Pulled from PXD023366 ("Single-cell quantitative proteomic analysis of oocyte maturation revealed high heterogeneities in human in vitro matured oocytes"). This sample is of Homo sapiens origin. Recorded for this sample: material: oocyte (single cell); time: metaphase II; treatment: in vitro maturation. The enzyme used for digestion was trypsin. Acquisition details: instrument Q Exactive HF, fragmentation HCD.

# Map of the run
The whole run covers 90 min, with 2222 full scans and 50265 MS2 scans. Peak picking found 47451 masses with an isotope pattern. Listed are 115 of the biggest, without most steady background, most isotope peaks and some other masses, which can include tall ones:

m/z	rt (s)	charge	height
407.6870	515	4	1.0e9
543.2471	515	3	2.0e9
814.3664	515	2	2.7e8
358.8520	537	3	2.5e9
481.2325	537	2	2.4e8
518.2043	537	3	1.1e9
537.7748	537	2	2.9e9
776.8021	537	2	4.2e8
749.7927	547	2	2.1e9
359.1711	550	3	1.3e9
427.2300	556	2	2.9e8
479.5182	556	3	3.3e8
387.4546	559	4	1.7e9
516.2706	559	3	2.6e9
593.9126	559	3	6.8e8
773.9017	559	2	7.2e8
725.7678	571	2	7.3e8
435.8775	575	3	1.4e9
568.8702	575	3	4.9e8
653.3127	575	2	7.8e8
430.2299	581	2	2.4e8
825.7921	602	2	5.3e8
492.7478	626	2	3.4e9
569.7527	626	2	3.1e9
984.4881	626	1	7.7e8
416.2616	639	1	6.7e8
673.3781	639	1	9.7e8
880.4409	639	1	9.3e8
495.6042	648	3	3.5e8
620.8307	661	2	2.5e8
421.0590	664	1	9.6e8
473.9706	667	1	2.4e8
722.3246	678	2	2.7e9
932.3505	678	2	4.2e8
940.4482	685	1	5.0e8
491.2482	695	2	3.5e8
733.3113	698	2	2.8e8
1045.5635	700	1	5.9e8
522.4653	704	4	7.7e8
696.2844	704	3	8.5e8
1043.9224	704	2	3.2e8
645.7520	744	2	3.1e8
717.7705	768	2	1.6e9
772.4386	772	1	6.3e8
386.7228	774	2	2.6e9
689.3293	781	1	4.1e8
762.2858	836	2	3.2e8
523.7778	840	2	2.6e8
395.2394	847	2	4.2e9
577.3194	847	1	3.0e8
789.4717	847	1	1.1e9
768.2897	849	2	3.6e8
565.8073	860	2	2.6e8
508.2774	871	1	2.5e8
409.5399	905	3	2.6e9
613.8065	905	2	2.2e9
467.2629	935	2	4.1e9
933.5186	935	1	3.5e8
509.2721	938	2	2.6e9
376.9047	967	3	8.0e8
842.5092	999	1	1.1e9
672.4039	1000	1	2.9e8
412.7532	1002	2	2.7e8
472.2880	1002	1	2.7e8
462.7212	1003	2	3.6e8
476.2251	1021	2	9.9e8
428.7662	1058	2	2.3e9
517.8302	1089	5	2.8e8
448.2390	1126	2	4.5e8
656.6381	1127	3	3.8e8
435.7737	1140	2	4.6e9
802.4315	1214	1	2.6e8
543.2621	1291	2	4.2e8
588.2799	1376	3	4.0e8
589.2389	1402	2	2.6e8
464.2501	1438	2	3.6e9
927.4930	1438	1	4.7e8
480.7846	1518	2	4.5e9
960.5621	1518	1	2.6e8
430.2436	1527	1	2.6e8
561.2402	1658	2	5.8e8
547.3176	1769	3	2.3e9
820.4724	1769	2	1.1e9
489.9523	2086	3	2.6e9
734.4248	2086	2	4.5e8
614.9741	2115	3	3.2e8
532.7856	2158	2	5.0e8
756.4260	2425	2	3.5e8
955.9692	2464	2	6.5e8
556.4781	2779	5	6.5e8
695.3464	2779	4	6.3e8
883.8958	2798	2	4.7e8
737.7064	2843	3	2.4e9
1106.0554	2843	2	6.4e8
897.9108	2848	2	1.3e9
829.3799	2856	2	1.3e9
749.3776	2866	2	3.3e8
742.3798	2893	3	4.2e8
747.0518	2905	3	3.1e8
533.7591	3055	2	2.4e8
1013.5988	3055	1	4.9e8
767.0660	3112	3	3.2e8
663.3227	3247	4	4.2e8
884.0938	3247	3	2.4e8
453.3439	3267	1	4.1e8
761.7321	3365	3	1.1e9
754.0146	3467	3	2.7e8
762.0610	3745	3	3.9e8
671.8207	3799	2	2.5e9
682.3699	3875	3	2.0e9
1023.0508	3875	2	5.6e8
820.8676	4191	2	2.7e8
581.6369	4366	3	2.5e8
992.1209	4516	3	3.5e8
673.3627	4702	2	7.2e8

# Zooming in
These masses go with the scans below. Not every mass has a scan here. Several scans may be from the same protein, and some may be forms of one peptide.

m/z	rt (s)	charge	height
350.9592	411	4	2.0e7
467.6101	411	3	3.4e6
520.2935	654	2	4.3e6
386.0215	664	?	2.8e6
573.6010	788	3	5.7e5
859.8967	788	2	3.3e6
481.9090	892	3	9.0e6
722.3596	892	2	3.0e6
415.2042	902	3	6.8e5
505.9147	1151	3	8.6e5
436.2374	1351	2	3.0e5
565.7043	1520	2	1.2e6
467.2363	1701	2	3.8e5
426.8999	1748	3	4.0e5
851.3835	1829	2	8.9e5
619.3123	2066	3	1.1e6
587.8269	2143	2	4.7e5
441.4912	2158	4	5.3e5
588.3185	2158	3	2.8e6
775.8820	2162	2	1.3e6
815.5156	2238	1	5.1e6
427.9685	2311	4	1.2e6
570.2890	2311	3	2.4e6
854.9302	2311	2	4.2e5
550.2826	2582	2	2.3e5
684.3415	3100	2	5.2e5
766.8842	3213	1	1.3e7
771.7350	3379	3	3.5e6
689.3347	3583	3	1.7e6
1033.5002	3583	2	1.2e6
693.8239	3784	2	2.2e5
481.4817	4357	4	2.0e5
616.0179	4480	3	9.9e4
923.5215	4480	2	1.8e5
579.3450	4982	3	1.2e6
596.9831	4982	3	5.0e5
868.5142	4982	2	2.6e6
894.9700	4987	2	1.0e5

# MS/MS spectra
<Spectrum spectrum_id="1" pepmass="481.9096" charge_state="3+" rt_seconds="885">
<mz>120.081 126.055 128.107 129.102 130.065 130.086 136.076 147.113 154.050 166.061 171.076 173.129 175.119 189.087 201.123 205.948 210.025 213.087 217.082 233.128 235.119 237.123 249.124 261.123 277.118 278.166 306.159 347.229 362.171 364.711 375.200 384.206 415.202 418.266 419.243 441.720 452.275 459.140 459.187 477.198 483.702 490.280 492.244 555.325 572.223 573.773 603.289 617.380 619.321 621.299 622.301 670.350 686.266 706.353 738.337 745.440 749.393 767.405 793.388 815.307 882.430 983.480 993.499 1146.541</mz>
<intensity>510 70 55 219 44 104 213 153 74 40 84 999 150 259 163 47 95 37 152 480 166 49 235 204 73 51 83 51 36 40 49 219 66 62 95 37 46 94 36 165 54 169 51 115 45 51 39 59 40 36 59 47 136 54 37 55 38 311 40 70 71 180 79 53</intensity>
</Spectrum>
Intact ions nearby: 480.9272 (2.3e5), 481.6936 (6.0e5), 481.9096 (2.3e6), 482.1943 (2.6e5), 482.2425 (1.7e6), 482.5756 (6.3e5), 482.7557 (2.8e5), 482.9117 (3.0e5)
Peptide matches:
1. TVPYTDPDHASLK (99%)
From: Presequence protease, mitochondrial (PITRM1, Q5JRX3)
Marked peaks: {"y1-H2O+": 129.10, "y1-NH3+": 130.09, "immonium Y": 136.08, "y1+": 147.11, "a2+": 173.13, "b2+": 201.12, "y5++": 278.17, "y3+": 347.23, "int PYT": 362.17, "y7-H2O++": 375.20, "y7++": 384.21, "y11+++": 415.20, "y4+": 418.27, "y8++": 441.72, "int PYTD": 477.20, "y9++": 492.24, "y5+": 555.33, "y10++": 573.77, "int PDHASL": 621.30, "y11++": 622.30, "y6+": 670.35, "y7-H2O+": 749.39, "y7+": 767.41, "y8+": 882.43, "y9+": 983.48, "y10+": 1146.54}

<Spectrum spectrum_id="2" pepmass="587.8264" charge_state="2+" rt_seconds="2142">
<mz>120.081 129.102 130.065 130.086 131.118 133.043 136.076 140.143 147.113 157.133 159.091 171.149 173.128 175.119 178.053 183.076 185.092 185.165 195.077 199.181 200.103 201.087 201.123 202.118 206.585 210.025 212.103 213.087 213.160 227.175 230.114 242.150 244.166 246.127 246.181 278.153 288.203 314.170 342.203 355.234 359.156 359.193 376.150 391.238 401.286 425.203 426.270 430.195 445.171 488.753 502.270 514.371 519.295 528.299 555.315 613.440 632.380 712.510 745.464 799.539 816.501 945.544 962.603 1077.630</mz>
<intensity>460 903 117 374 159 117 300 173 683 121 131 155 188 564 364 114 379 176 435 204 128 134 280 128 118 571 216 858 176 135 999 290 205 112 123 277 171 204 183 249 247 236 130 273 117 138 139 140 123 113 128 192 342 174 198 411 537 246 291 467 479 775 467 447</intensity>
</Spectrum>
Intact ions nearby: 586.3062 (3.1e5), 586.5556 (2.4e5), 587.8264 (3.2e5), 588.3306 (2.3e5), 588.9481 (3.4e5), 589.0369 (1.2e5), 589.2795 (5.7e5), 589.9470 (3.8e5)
Peptide matches:
1. TQEAIIQIMK (90%)
From: Cullin-5 (CUL5, Q93034)
Marked peaks: {"y1-H2O+": 129.10, "y1-NH3+": 130.09, "y1+": 147.11, "a2+": 202.12, "b2-H2O+": 212.10, "b2-NH3+": 213.09, "b2+": 230.11, "y2+": 278.15, "int EAI": 314.17, "int IIQ": 355.23, "b3+": 359.16, "y3+": 391.24, "int AIIQ": 426.27, "b4+": 430.20, "y4-NH3+": 502.27, "y4+": 519.30, "y9-H2O++": 528.30, "y5+": 632.38, "y6+": 745.46, "y7+": 816.50, "y8+": 945.54}

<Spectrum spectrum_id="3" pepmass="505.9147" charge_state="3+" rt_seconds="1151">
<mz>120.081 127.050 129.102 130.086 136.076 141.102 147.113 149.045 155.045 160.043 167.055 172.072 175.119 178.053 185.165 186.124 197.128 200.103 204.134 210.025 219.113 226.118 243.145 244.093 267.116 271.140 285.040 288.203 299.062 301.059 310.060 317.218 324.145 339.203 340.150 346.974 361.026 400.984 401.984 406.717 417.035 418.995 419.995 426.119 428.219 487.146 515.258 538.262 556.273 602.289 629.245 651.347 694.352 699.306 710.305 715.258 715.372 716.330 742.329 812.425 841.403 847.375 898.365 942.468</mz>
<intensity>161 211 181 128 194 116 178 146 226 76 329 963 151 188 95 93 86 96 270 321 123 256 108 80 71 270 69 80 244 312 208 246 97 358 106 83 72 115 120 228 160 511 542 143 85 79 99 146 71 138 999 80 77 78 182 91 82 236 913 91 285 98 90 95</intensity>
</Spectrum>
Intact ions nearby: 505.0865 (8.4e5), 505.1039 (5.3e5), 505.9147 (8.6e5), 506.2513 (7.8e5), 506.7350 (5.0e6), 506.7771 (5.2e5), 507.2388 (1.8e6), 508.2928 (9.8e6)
Peptide matches:
1. QDLAQLMNSSGSHK (90%)
From: COP9 signalosome complex subunit 4 (COPS4, Q9BT78)
Marked peaks: {"y1-H2O+": 129.10, "y1-NH3+": 130.09, "y1+": 147.11, "b2+": 244.09, "b3-NH3+": 340.15, "b4+": 428.22, "y5+": 515.26, "b5-H2O+": 538.26, "b5+": 556.27, "y6+": 602.29, "b6-H2O+": 651.35, "y7-NH3+": 699.31, "y7+": 716.33, "y8+": 847.38}

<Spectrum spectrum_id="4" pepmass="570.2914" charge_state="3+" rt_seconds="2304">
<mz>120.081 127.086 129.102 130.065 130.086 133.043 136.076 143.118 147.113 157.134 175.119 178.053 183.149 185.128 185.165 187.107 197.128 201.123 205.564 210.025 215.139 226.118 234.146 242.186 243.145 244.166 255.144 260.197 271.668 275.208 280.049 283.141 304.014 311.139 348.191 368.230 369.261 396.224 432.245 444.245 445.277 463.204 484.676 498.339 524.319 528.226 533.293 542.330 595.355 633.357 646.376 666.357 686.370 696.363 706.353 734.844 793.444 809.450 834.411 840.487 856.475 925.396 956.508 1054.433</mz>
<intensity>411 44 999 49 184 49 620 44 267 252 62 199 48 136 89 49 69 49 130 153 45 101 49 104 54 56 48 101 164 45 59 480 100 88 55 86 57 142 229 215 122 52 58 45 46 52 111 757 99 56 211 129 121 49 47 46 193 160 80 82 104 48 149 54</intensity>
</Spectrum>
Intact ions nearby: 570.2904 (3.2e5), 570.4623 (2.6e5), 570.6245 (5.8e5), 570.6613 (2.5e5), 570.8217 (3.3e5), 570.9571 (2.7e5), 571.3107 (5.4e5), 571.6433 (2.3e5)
Peptide matches:
1. LKPQYLEELPGQLK with an iron(III) ion in place of three protons (+52.911 Da); the site is not settled (90%)
From: Glutathione S-transferase Mu 3 (GSTM3, P21266)
Marked peaks: {"y1-H2O+": 129.10, "y1-NH3+": 130.09, "immonium Y": 136.08, "y1+": 147.11, "b2+": 242.19, "y2+": 260.20, "y5++": 271.67, "int PGQ": 283.14, "int LPGQ": 396.22, "y4+": 445.28, "b7++": 463.20, "y5+": 542.33, "b7+": 925.40, "b8+": 1054.43}

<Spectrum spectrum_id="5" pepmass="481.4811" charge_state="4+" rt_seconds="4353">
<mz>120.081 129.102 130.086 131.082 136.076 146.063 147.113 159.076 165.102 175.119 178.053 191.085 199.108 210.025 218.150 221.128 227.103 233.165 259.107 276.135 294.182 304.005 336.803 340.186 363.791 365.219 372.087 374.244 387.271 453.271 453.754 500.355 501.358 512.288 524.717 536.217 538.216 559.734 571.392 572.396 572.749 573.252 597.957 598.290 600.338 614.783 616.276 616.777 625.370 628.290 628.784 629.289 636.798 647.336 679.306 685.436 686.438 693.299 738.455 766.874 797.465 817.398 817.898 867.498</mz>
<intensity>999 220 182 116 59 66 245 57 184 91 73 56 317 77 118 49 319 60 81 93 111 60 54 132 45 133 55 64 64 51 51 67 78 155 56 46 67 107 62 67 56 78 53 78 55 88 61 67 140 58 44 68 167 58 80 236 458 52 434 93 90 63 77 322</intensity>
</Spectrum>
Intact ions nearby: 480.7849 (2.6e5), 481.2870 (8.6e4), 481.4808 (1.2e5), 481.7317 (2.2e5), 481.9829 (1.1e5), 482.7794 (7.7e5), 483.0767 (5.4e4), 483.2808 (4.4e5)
Peptide matches:
1. DGIHC[+57.0215]LQC[+57.0215]NSSLVYGAK with an M+1 precursor (25%)
2. INNVFKDFLKEFNNK plus an iron(III) ion in place of three protons (+52.911 Da), site not determined (15%)
More than one peptide fits the precursor and some of the fragments.
Marked peaks for the leading candidate: {"y1-H2O+": 129.10, "y1-NH3+": 130.09, "immonium Y": 136.08, "y1+": 147.11, "y2+": 218.15, "b12++": 693.30}

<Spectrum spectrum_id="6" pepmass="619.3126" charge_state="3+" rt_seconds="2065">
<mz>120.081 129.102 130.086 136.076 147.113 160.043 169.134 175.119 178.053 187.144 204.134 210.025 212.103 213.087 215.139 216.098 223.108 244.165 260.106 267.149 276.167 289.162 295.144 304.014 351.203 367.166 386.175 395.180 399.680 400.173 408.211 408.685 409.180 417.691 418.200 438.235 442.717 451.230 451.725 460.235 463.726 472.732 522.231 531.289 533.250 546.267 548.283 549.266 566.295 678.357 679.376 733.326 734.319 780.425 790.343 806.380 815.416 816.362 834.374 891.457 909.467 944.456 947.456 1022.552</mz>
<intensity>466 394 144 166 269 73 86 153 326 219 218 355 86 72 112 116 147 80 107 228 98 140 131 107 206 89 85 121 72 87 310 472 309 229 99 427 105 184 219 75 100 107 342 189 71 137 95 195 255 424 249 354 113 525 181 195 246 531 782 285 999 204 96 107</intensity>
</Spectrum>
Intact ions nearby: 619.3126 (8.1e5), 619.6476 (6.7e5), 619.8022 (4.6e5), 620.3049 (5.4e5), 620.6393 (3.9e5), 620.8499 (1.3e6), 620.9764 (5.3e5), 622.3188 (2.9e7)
Peptide matches:
1. SYRDPNTIETLQSFGK (99%)
From: Presequence protease, mitochondrial (PITRM1, Q5JRX3)
Marked peaks: {"immonium F": 120.08, "y1-H2O+": 129.10, "y1-NH3+": 130.09, "immonium Y": 136.08, "y1+": 147.11, "int TI-CO": 187.14, "y2+": 204.13, "int PN": 212.10, "int DP": 213.09, "int TI": 215.14, "int NT": 216.10, "a2+": 223.11, "y3+": 351.20, "b6++": 367.17, "b7-H2O++": 408.69, "b7-NH3++": 409.18, "b7++": 417.69, "y4+": 438.24, "b4+": 522.23, "y5-H2O+": 548.28, "y5-NH3+": 549.27, "y5+": 566.30, "y6+": 679.38, "b6+": 733.33, "y7+": 780.43, "a7+": 806.38, "b7-H2O+": 816.36, "b7+": 834.37, "y8-H2O+": 891.46, "y8+": 909.47, "b8+": 947.46, "y9+": 1022.55}

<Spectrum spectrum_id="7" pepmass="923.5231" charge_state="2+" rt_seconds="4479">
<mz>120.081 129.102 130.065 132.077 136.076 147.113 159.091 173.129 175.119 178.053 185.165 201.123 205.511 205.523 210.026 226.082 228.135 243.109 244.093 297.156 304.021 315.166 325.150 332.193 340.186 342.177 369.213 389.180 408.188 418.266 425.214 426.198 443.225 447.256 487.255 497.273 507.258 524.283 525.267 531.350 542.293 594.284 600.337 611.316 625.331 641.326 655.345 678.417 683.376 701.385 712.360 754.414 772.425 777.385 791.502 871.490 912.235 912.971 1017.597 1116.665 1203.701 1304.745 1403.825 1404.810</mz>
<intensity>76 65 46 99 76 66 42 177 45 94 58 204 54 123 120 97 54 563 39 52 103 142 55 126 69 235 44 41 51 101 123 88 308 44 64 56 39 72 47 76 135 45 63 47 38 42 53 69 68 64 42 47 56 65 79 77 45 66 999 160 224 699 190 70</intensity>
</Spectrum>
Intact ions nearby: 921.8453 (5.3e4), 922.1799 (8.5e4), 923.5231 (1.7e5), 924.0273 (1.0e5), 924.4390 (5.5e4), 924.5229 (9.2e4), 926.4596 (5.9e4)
Peptide matches:
1. TVNQVTSVPELFLTAVK (99%)
From: Presequence protease, mitochondrial (PITRM1, Q5JRX3)
Marked peaks: {"immonium F": 120.08, "y1-H2O+": 129.10, "y1+": 147.11, "a2+": 173.13, "b2+": 201.12, "int QV": 228.14, "int NQ": 243.11, "b3-H2O+": 297.16, "b3+": 315.17, "int PEL": 340.19, "int VNQ": 342.18, "y4+": 418.27, "b4-H2O+": 425.21, "b4-NH3+": 426.20, "b4+": 443.23, "int PELF": 487.26, "b5-H2O+": 524.28, "b5-NH3+": 525.27, "y5+": 531.35, "b5+": 542.29, "int PELFL": 600.34, "b6-H2O+": 625.33, "y6+": 678.42, "int PELFLT": 701.39, "b7-H2O+": 712.36, "y7+": 791.50, "y9+": 1017.60, "y10+": 1116.67, "y11+": 1203.70, "y12+": 1304.75, "y13+": 1403.83}

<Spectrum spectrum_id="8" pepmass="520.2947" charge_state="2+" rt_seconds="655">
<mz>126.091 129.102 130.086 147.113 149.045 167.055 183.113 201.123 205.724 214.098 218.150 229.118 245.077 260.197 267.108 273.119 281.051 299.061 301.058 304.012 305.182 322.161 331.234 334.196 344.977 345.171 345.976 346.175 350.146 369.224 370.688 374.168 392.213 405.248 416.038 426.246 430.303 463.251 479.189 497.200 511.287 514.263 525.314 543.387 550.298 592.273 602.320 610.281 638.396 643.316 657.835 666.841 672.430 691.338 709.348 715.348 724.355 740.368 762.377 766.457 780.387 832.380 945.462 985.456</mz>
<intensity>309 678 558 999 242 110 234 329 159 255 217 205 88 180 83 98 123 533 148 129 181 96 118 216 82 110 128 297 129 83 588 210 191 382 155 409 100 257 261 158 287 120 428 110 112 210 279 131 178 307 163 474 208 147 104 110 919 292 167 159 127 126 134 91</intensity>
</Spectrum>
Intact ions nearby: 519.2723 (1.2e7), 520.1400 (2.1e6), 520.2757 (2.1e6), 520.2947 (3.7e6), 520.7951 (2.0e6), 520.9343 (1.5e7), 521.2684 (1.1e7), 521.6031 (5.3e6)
Peptide matches:
1. ETHEIVALK (99%)
From: Cyclin-dependent kinase 5 (CDK5, Q00535) (or a close relative)
Marked peaks: {"y1-H2O+": 129.10, "y1-NH3+": 130.09, "y1+": 147.11, "y2+": 260.20, "y3+": 331.23, "b6-H2O++": 346.18, "b3-H2O+": 350.15, "y7++": 405.25, "y4+": 430.30, "b4-H2O+": 479.19, "b4+": 497.20, "precursor-H2O++": 511.29, "y5+": 543.39, "b5-H2O+": 592.27, "b5+": 610.28, "y6+": 672.43, "b6-H2O+": 691.34, "b6+": 709.35, "b7-H2O+": 762.38, "b7+": 780.39}

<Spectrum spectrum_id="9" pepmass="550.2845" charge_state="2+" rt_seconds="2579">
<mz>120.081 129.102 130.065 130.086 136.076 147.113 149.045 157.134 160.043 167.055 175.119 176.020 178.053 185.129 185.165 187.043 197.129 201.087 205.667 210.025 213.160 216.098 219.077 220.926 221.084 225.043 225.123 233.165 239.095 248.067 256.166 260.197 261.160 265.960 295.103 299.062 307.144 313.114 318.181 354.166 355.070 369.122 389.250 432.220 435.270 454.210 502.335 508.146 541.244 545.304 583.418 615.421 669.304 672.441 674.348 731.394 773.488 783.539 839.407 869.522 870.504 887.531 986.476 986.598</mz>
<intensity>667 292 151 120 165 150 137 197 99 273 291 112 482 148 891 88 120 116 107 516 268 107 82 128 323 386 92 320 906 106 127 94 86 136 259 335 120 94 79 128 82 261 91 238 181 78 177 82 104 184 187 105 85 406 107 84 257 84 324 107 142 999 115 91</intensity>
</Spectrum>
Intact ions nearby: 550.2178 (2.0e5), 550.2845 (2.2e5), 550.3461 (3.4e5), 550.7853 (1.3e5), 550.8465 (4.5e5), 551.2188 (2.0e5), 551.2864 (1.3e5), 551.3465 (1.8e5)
Peptide matches:
1. IFGIQSFC[+57.0215]K (99%)
From: GrpE protein homolog 2, mitochondrial (GRPEL2, Q8TAA5)
Marked peaks: {"immonium F": 120.08, "y1-H2O+": 129.10, "y1-NH3+": 130.09, "y1+": 147.11, "a2+": 233.17, "b2+": 261.16, "y2+": 307.14, "b3+": 318.18, "y3+": 454.21, "y4+": 541.24, "y5+": 669.30, "y7+": 839.41, "y8+": 986.48}

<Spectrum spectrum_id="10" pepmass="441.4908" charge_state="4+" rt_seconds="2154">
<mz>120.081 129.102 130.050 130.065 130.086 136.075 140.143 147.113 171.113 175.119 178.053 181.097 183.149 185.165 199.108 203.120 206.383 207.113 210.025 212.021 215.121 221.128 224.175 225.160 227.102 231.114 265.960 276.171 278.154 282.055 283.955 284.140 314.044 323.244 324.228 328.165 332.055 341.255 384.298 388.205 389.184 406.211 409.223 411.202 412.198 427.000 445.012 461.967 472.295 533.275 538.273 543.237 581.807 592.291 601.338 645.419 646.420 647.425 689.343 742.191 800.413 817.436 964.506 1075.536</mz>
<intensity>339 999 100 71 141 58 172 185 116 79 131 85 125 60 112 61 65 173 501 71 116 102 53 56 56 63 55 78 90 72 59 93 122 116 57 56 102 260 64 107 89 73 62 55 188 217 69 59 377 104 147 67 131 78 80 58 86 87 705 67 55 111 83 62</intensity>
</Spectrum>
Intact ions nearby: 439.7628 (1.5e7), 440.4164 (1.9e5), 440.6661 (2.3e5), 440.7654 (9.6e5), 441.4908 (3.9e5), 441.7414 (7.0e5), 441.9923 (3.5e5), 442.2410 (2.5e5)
Peptide matches:
1. KLVMEPTFKPWQMK (99%)
From: Presequence protease, mitochondrial (PITRM1, Q5JRX3)
Marked peaks: {"immonium F": 120.08, "y1-H2O+": 129.10, "y1-NH3+": 130.09, "y1+": 147.11, "b2-H2O+": 224.18, "b2-NH3+": 225.16, "y2+": 278.15, "b3-H2O+": 323.24, "b3-NH3+": 324.23, "b3+": 341.26, "y9+++": 388.21, "y3-NH3+": 389.18, "y3+": 406.21, "y6++": 409.22, "int PWQ": 412.20, "b4+": 472.30, "y8++": 533.28, "int PWQM": 543.24, "y9++": 581.81, "y4+": 592.29, "b5+": 601.34, "y5+": 689.34, "y6-NH3+": 800.41, "y6+": 817.44, "y7+": 964.51}

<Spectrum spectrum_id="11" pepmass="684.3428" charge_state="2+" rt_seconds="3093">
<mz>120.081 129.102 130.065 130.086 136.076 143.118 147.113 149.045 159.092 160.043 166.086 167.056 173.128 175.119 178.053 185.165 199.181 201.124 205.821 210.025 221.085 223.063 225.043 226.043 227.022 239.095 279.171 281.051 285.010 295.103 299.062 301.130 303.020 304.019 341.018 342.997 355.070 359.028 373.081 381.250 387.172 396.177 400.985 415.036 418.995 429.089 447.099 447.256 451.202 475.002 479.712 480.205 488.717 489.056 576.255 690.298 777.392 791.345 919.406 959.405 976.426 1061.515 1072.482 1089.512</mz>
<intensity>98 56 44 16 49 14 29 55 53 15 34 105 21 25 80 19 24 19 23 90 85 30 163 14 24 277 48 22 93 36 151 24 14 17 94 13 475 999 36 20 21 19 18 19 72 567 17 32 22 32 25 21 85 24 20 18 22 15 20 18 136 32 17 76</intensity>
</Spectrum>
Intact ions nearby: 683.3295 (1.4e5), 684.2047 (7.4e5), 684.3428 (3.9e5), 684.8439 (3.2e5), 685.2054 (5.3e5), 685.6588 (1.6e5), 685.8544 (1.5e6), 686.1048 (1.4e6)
Peptide matches:
1. HYFQNTQGLIF (99%)
From: ADP-ribosylation factor 1 (ARF1, P84077) (or a close relative)
Marked peaks: {"immonium F": 120.08, "immonium Y": 136.08, "y1+": 166.09, "y2+": 279.17, "b2+": 301.13, "b6-H2O++": 387.17, "b6++": 396.18, "b7-H2O++": 451.20, "b8-H2O++": 479.71, "b8-NH3++": 480.21, "b8++": 488.72, "b4+": 576.26, "b5+": 690.30, "b6+": 791.35, "b7+": 919.41, "b8-NH3+": 959.41, "b8+": 976.43, "a9+": 1061.52, "b9-NH3+": 1072.48, "b9+": 1089.51}

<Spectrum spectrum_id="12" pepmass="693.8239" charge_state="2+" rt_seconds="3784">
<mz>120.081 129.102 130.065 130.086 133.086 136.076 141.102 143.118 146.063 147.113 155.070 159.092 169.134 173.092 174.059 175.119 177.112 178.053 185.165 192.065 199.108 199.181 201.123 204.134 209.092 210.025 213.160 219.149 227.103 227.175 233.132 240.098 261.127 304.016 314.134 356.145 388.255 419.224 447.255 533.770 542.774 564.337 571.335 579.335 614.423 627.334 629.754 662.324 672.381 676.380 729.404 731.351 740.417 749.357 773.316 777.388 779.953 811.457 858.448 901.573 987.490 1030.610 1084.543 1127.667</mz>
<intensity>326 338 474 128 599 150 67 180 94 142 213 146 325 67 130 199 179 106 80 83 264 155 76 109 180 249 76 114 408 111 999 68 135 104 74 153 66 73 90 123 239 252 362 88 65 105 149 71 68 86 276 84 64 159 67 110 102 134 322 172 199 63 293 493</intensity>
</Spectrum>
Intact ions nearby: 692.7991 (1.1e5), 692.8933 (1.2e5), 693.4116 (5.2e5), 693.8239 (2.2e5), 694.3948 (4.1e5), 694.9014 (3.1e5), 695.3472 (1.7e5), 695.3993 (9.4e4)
Peptide matches:
1. [+42.0106]-MEPEEGTPLWR (99%)
From: COMM domain-containing protein 8 (COMMD8, Q9NX08)
Marked peaks: {"a1+": 146.06, "immonium W": 159.09, "b1+": 174.06, "y1+": 175.12, "int EPE": 356.15, "y9-H2O++": 533.77, "y9++": 542.77, "y4+": 571.34, "y5+": 672.38, "y6+": 729.40, "y7+": 858.45, "y8+": 987.49, "y9+": 1084.54}
Likely co-fragmented peptide: M[+15.9949]LPESSLLIALGK [z=2] - y1+ 147.11, y2+ 204.13, b2+ 261.13, y4+ 388.26, y6+ 614.42, y9+ 901.57, y10+ 1030.61, y11+ 1127.67

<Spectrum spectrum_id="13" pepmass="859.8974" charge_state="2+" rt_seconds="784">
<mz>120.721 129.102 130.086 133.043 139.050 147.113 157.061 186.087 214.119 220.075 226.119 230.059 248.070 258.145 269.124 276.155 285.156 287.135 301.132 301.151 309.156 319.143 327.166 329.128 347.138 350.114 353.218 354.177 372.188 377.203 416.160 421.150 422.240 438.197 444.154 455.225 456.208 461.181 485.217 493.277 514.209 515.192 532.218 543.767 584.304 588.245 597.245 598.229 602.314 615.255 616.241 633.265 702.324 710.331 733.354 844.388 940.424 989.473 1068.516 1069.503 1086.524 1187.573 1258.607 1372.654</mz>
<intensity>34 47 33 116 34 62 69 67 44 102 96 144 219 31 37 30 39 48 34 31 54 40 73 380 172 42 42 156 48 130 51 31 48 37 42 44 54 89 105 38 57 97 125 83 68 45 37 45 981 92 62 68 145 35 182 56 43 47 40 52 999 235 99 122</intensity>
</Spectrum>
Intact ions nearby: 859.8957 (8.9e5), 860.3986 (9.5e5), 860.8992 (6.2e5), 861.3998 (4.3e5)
Peptide matches:
1. C[+57.0215]SVNATPQQMPQTEK (99%)
From: Presequence protease, mitochondrial (PITRM1, Q5JRX3)
Marked peaks: {"y1-H2O+": 129.10, "y1-NH3+": 130.09, "a1+": 133.04, "y1+": 147.11, "int NA": 186.09, "int VN": 214.12, "a2+": 220.08, "int PQ": 226.12, "b2-H2O+": 230.06, "b2+": 248.07, "y2-H2O+": 258.15, "int NAT-H2O": 269.12, "y2+": 276.16, "int VNA": 285.16, "int NAT": 287.14, "int SVN": 301.15, "int TPQ-H2O": 309.16, "a3+": 319.14, "int TPQ": 327.17, "b3-H2O+": 329.13, "b3+": 347.14, "int PQQ": 354.18, "int SVNA": 372.19, "y3+": 377.20, "b4-NH3+": 444.15, "int TPQQ": 455.23, "int PQTE": 456.21, "b4+": 461.18, "int PQQM": 485.22, "b5-H2O+": 514.21, "b5-NH3+": 515.19, "b5+": 532.22, "y9++": 543.77, "y5-H2O+": 584.30, "y5+": 602.31, "b6-H2O+": 615.26, "b6-NH3+": 616.24, "b6+": 633.27, "int PQQMPQ": 710.33, "y6+": 733.35, "y7-NH3+": 844.39, "y8+": 989.47, "y9-H2O+": 1068.52, "y9-NH3+": 1069.50, "y9+": 1086.52, "y10+": 1187.57, "y11+": 1258.61, "y12+": 1372.65}

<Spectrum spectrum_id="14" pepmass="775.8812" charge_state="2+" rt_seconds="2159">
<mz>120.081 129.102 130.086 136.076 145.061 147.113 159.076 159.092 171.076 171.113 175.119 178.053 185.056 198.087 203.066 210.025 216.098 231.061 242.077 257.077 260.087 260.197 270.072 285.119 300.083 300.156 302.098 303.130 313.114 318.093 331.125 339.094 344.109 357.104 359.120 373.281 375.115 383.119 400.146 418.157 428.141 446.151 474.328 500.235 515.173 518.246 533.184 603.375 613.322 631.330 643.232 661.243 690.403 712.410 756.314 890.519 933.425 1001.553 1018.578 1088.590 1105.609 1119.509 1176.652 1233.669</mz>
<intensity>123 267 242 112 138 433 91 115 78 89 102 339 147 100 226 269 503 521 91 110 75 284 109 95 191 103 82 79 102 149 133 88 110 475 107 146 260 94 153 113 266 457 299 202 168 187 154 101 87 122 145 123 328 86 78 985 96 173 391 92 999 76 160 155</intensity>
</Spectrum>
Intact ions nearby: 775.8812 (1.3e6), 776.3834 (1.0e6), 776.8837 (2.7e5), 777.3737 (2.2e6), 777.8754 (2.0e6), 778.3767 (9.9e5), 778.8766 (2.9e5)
Peptide matches:
1. DDSGASQISSETLIK (99%)
From: Developmental pluripotency-associated protein 3 (DPPA3, Q6W0C5)
Marked peaks: {"y1-H2O+": 129.10, "y1-NH3+": 130.09, "int SG": 145.06, "y1+": 147.11, "int AS": 159.08, "int SQ-H2O": 198.09, "a2+": 203.07, "int SQ": 216.10, "b2+": 231.06, "int DSG-H2O": 242.08, "int DSG": 260.09, "y2+": 260.20, "b3-H2O+": 300.08, "int SGAS": 303.13, "b3+": 318.09, "int DSGA": 331.13, "b4-H2O+": 357.10, "y3+": 373.28, "b4+": 375.12, "a5+": 418.16, "b5-H2O+": 428.14, "b5+": 446.15, "y4+": 474.33, "b6-H2O+": 515.17, "b6+": 533.18, "y5+": 603.38, "b7-H2O+": 643.23, "b7+": 661.24, "y6+": 690.40, "b8-H2O+": 756.31, "y8+": 890.52, "y9-NH3+": 1001.55, "y9+": 1018.58, "y10-NH3+": 1088.59, "y10+": 1105.61, "y11+": 1176.65, "y12+": 1233.67}

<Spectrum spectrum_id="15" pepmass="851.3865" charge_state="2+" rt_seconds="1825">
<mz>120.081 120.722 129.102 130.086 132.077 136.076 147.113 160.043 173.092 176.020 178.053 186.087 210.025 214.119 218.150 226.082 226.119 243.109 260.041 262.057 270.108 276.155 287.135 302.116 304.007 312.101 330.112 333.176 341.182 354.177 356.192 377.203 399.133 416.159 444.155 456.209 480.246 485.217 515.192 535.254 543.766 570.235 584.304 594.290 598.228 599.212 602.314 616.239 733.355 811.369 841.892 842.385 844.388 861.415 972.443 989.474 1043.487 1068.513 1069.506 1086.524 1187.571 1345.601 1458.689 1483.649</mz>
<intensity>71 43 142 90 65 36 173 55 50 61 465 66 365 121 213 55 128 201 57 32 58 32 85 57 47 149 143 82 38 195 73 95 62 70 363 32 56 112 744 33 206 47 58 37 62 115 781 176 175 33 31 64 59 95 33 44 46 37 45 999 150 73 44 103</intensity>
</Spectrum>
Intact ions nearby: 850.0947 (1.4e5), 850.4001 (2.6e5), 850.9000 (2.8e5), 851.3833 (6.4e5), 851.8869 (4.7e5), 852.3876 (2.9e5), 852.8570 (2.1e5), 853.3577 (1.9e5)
Against scan 13, the neutral mass is about 17.02 Da lighter. Recurring here: scan 13's y2+, y3+, y5+, y6+, y8+, y9+, y9++ and y10+. Shifted by that mass: scan 13's b3+ to 330.11, b4+ to 444.16, b5+ to 515.19, b6+ to 616.24.
Peptide matches:
1. C[+39.9949]SVNATPQQMPQTEK (70%)
From: Presequence protease, mitochondrial (PITRM1, Q5JRX3), if the peptide is right
Marked peaks: {"y1-H2O+": 129.10, "y1-NH3+": 130.09, "y1+": 147.11, "int AT": 173.09, "int NA": 186.09, "int VN": 214.12, "int PQ": 226.12, "y2+": 276.16, "int NAT": 287.14, "a3+": 302.12, "b3-H2O+": 312.10, "b3+": 330.11, "int PQQ": 354.18, "y3+": 377.20, "a4+": 416.16, "b4+": 444.16, "int PQTE": 456.21, "int PQQM": 485.22, "b5+": 515.19, "y9-NH3++": 535.25, "y9++": 543.77, "y5-H2O+": 584.30, "y10++": 594.29, "b6-H2O+": 598.23, "b6-NH3+": 599.21, "y5+": 602.31, "b6+": 616.24, "y6+": 733.36, "precursor-H2O++": 842.39, "y7-NH3+": 844.39, "y7+": 861.42, "y8-NH3+": 972.44, "y8+": 989.47, "y9-H2O+": 1068.51, "y9-NH3+": 1069.51, "y9+": 1086.52, "y10+": 1187.57}

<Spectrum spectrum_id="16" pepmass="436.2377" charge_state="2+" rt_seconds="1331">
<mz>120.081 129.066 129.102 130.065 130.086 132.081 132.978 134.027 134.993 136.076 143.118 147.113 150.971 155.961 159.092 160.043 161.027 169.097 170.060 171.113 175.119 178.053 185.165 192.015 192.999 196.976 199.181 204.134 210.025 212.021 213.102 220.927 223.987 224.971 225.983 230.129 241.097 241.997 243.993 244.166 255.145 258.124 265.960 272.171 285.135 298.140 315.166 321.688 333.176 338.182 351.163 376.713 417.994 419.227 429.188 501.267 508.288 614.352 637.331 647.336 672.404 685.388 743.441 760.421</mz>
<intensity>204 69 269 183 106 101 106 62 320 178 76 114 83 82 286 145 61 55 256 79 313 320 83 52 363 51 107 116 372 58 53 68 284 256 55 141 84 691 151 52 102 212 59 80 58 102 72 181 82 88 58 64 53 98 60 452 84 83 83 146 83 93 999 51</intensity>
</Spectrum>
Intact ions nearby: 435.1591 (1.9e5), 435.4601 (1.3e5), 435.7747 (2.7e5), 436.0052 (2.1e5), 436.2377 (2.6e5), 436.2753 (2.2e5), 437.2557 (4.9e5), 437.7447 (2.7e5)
Peptide matches:
1. WAIPAEGK (99%)
From: Mitochondrial thiamine pyrophosphate carrier (SLC25A19, Q9HC21)
Marked peaks: {"y1-H2O+": 129.10, "y1-NH3+": 130.09, "y1+": 147.11, "immonium W": 159.09, "y2+": 204.13, "a2+": 230.13, "b2+": 258.12, "y3-H2O+": 315.17, "y3+": 333.18, "y5+": 501.27, "y6+": 614.35, "y7+": 685.39}

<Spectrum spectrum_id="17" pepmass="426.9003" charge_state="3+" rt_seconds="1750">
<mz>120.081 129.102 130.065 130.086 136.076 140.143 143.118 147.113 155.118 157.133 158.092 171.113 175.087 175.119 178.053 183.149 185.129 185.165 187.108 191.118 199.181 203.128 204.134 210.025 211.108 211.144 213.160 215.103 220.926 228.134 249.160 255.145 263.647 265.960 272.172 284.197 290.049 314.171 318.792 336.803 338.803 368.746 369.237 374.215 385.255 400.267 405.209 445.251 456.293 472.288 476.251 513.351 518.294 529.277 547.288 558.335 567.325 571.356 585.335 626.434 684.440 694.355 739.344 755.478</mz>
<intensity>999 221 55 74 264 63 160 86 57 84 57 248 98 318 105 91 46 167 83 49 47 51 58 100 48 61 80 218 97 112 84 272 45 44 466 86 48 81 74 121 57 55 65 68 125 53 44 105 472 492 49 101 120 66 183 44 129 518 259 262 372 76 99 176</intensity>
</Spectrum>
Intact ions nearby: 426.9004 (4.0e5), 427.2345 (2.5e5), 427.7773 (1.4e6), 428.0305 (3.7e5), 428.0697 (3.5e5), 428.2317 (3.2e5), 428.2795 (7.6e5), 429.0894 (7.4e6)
Peptide matches:
1. KFAEAFEAIPR (99%)
From: T-complex protein 1 subunit theta (CCT8, P50990)
Marked peaks: {"immonium F": 120.08, "y1-NH3+": 158.09, "y1+": 175.12, "y2-NH3+": 255.15, "y2+": 272.17, "int EAI": 314.17, "y3+": 385.26, "y4+": 456.29, "b4+": 476.25, "b5-H2O+": 529.28, "b5+": 547.29, "y5-H2O+": 567.33, "y5+": 585.34, "b6+": 694.36}

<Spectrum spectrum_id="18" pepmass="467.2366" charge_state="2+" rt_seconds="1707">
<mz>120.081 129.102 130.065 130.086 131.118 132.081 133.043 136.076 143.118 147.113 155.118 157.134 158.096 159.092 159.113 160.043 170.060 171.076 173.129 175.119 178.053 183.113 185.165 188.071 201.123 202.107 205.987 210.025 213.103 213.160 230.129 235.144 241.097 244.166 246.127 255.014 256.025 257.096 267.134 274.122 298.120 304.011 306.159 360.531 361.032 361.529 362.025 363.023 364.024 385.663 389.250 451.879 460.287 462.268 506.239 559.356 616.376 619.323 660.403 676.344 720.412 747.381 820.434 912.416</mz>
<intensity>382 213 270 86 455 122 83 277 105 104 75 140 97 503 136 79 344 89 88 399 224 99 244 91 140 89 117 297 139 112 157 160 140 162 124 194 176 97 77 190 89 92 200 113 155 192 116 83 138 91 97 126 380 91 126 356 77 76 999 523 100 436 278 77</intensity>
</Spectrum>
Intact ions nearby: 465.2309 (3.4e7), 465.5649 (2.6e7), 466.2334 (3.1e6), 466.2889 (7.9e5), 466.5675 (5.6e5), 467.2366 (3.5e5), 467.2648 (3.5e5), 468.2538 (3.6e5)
Peptide matches:
1. WAGLAEMR (99%)
From: Ubiquitin thioesterase otulin (OTULIN, Q96BN8)
Marked peaks: {"immonium W": 159.09, "y1+": 175.12, "a2+": 230.13, "y2+": 306.16, "y4+": 506.24, "y5+": 619.32, "y6+": 676.34, "y7+": 747.38}

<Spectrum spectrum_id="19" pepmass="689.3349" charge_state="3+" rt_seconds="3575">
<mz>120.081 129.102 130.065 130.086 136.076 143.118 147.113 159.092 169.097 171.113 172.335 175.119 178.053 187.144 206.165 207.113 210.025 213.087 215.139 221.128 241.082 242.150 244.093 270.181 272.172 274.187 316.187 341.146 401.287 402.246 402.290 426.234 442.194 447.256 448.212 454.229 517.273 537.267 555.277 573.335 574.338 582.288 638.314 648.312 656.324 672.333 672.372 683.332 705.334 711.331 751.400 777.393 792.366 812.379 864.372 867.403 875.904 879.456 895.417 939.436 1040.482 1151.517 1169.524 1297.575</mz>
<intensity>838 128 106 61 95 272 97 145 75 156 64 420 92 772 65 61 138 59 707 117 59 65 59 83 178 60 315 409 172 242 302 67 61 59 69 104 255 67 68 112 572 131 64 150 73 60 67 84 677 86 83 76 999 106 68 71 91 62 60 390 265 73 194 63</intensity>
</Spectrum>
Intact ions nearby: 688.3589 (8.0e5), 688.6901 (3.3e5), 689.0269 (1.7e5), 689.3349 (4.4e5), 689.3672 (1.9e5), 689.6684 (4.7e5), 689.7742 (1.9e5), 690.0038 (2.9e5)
Peptide matches:
1. TLTPAGDLQETFSGMDQVR (99%)
From: Presequence protease, mitochondrial (PITRM1, Q5JRX3)
Marked peaks: {"immonium F": 120.08, "int PA": 169.10, "y1+": 175.12, "a2+": 187.14, "b2+": 215.14, "int LQ": 242.15, "int DQ": 244.09, "y2+": 274.19, "b3+": 316.19, "int PAGD": 341.15, "y3+": 402.25, "int PAGDL": 454.23, "y4+": 517.27, "int PAGDLQ": 582.29, "b7-H2O+": 638.31, "y5+": 648.31, "b7+": 656.32, "precursor-H2O+++": 683.33, "y6+": 705.33, "b8-H2O+": 751.40, "y7+": 792.37, "y16++": 875.90, "b9-H2O+": 879.46, "y8+": 939.44, "y9+": 1040.48, "y10-H2O+": 1151.52, "y10+": 1169.52, "y11+": 1297.58}

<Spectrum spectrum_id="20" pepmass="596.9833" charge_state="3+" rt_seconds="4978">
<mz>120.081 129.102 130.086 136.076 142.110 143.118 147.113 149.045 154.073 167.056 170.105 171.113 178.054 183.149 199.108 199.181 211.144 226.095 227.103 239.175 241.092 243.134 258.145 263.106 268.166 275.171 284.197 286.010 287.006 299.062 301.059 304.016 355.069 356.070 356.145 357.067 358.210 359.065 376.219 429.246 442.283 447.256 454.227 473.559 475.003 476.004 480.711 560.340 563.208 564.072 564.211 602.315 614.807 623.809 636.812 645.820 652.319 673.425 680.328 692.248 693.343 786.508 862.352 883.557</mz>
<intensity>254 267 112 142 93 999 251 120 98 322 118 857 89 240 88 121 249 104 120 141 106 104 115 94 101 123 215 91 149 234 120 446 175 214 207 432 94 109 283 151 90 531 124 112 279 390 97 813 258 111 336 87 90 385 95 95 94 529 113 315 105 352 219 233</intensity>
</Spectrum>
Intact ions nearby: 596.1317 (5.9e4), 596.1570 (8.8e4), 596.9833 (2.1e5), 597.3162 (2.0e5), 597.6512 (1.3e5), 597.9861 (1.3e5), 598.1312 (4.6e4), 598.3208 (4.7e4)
Peptide matches:
1. GLLPEELTPLILATQK with an iron(III) ion in place of three protons (+52.911 Da); the site is not settled (90%)
From: Electron transfer flavoprotein subunit alpha, mitochondrial (ETFA, P13804)
Marked peaks: {"y1-H2O+": 129.10, "y1-NH3+": 130.09, "a2+": 143.12, "y1+": 147.11, "b2+": 171.11, "int LP-CO": 183.15, "int TP": 199.11, "int LP": 211.14, "int EL": 243.13, "y2-NH3+": 258.15, "y2+": 275.17, "b3+": 284.20, "y3-H2O+": 358.21, "y3+": 376.22, "y4-H2O+": 429.25, "y8++": 442.28, "y4+": 447.26, "y5+": 560.34, "b5+": 563.21, "y6+": 673.43, "b6+": 692.25, "y7+": 786.51, "y8+": 883.56}

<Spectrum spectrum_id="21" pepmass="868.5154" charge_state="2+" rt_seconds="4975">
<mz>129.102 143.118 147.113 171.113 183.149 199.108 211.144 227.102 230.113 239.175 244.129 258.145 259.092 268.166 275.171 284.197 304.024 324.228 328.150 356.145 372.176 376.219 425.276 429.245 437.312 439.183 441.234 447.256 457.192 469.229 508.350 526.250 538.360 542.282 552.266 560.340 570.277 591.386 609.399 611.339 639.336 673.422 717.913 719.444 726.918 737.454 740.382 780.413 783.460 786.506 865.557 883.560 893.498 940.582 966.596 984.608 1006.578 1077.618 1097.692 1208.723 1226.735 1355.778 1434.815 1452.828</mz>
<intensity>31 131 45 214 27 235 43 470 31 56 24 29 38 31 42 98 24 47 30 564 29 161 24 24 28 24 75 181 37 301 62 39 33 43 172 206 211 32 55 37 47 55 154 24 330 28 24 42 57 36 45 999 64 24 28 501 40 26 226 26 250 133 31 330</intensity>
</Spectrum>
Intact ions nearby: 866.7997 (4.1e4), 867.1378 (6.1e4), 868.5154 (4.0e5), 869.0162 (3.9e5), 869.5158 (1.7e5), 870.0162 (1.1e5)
Relative to scan 20, this peptide measures about 52.91 Da lighter. Shared peaks include that scan's y1+, y2+, y3+, y4+, y5+, y6+, y7+ and y8+. Shifted by that mass: scan 20's b6+ to 639.34.
Peptide matches:
1. GLLPEELTPLILATQK (99%)
From: Electron transfer flavoprotein subunit alpha, mitochondrial (ETFA, P13804)
Marked peaks: {"y1-H2O+": 129.10, "a2+": 143.12, "y1+": 147.11, "b2+": 171.11, "int LP-CO": 183.15, "int TP": 199.11, "int LP": 211.14, "int PE": 227.10, "int TQ": 230.11, "y2-NH3+": 258.15, "int EE": 259.09, "y2+": 275.17, "b3+": 284.20, "int LLP": 324.23, "int PEE": 356.15, "int EEL": 372.18, "y3+": 376.22, "int LTPL": 425.28, "y4-H2O+": 429.25, "int PLIL": 437.31, "int ELTP": 441.23, "y4+": 447.26, "int LPEE": 469.23, "int PLILA": 508.35, "y5+": 560.34, "int PEELT": 570.28, "int PLILAT": 609.40, "a6+": 611.34, "b6+": 639.34, "y6+": 673.42, "y13-H2O++": 717.91, "y13++": 726.92, "y14++": 783.46, "y7+": 786.51, "y8-H2O+": 865.56, "y8+": 883.56, "y9-H2O+": 966.60, "y9+": 984.61, "y10+": 1097.69, "y11-H2O+": 1208.72, "y11+": 1226.74, "y12+": 1355.78, "y13-H2O+": 1434.82, "y13+": 1452.83}

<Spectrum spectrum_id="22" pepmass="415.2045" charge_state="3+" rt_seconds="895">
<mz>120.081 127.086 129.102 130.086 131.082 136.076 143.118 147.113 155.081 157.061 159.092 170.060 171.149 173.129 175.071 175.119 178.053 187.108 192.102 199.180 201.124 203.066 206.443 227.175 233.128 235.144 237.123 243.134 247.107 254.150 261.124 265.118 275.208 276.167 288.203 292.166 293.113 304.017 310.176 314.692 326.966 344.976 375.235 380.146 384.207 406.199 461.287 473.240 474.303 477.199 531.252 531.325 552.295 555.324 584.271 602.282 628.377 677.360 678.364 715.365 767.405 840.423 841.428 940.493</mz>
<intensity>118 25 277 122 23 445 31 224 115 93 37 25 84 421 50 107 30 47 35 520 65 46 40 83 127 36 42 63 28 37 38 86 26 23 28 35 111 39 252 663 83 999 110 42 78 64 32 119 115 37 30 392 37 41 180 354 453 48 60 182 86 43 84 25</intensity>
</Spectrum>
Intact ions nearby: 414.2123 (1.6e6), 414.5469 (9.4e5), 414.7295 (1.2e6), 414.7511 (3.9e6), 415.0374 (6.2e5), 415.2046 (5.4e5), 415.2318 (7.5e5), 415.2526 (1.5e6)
Peptide matches:
1. PYTDPDHASLK (30%)
From: Presequence protease, mitochondrial (PITRM1, Q5JRX3), if the peptide is right
Marked peaks: {"y1-H2O+": 129.10, "y1-NH3+": 130.09, "immonium Y": 136.08, "y1+": 147.11, "y4-NH3++": 201.12, "a2+": 233.13, "b2+": 261.12, "y7++": 384.21, "b4+": 477.20, "y5+": 555.32, "y7+": 767.41}

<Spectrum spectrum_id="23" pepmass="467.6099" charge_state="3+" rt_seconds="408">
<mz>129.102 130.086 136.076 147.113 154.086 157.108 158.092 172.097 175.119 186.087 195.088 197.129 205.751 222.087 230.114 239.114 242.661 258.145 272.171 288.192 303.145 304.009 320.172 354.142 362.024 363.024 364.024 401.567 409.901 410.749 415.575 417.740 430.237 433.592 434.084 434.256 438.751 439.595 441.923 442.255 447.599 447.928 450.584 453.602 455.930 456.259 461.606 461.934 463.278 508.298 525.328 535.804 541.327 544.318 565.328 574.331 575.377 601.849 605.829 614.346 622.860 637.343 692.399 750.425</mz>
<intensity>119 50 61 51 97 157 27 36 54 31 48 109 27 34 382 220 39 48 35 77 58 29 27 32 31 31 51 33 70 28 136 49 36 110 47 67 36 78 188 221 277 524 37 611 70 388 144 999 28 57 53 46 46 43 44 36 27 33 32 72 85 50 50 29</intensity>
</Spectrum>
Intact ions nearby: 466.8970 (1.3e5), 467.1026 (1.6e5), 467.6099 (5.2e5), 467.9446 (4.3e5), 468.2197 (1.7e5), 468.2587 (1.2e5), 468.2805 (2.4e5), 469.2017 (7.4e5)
Peptide matches:
1. YRRPFRPRPR (98%)
From: Y-box-binding protein 2 (YBX2, Q9Y2T7)
Marked peaks: {"immonium Y": 136.08, "y1-H2O+": 157.11, "y1-NH3+": 158.09, "y1+": 175.12, "y2+": 272.17, "b2-NH3+": 303.15, "b2+": 320.17, "b6-NH3++": 430.24, "b6++": 438.75, "precursor-H2O+++": 461.61, "precursor-NH3+++": 461.93, "y7++": 463.28, "y4-NH3+": 508.30, "y4+": 525.33, "y8++": 541.33, "b8++": 565.33}

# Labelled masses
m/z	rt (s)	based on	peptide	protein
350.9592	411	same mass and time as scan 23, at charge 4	YRRPFRPRPR	YBX2
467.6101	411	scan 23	YRRPFRPRPR	YBX2
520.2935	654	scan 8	ETHEIVALK	CDK5 (or a close relative)
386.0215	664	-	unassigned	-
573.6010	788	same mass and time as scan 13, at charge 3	C[+57.0215]SVNATPQQMPQTEK	PITRM1
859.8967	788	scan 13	C[+57.0215]SVNATPQQMPQTEK	PITRM1
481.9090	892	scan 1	TVPYTDPDHASLK	PITRM1
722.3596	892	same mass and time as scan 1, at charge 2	TVPYTDPDHASLK	PITRM1
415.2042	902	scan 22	PYTDPDHASLK (only a guess)	PITRM1, if the peptide is right
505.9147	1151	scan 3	QDLAQLMNSSGSHK	COPS4
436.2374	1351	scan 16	WAIPAEGK	SLC25A19
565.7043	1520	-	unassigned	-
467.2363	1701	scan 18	WAGLAEMR	OTULIN
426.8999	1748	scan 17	KFAEAFEAIPR	CCT8
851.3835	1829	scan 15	C[+39.9949]SVNATPQQMPQTEK (uncertain)	PITRM1, if the peptide is right
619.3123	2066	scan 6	SYRDPNTIETLQSFGK	PITRM1
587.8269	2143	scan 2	TQEAIIQIMK	CUL5
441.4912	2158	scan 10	KLVMEPTFKPWQMK	PITRM1
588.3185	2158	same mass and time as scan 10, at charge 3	KLVMEPTFKPWQMK	PITRM1
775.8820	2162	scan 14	DDSGASQISSETLIK	DPPA3
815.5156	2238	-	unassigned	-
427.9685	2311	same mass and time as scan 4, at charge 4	LKPQYLEELPGQLK, carrying an iron(III) ion in place of three protons (+52.911 Da) at an undetermined site	GSTM3
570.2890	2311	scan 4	LKPQYLEELPGQLK with an iron(III) ion in place of three protons (+52.911 Da); the site is not settled	GSTM3
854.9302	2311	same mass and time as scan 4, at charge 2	LKPQYLEELPGQLK and an iron(III) ion in place of three protons (+52.911 Da), position not fixed by the fragments	GSTM3
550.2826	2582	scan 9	IFGIQSFC[+57.0215]K	GRPEL2
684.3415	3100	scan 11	HYFQNTQGLIF	ARF1 (or a close relative)
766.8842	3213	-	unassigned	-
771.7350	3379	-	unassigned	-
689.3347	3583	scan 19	TLTPAGDLQETFSGMDQVR	PITRM1
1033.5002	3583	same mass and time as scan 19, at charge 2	TLTPAGDLQETFSGMDQVR	PITRM1
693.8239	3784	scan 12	[+42.0106]-MEPEEGTPLWR	COMMD8
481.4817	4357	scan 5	DGIHC[+57.0215]LQC[+57.0215]NSSLVYGAK with an M+1 precursor (only a guess)	-
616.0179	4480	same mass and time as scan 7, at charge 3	TVNQVTSVPELFLTAVK	PITRM1
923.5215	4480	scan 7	TVNQVTSVPELFLTAVK	PITRM1
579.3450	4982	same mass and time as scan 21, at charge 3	GLLPEELTPLILATQK	ETFA
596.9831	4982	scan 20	GLLPEELTPLILATQK, carrying an iron(III) ion in place of three protons (+52.911 Da) at an undetermined site	ETFA
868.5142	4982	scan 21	GLLPEELTPLILATQK	ETFA
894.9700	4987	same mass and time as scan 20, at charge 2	GLLPEELTPLILATQK plus an iron(III) ion in place of three protons (+52.911 Da), site not determined	ETFA

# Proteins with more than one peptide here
- Scans 1, 6, 7, 10, 13 and 19: 6 peptides of Presequence protease, mitochondrial (PITRM1, Q5JRX3). These scans cover residues 50-66, 729-747, 780-794, 841-854, 872-884 and 922-937 of its 1037 residues. Scans 15 and 22 may belong here too.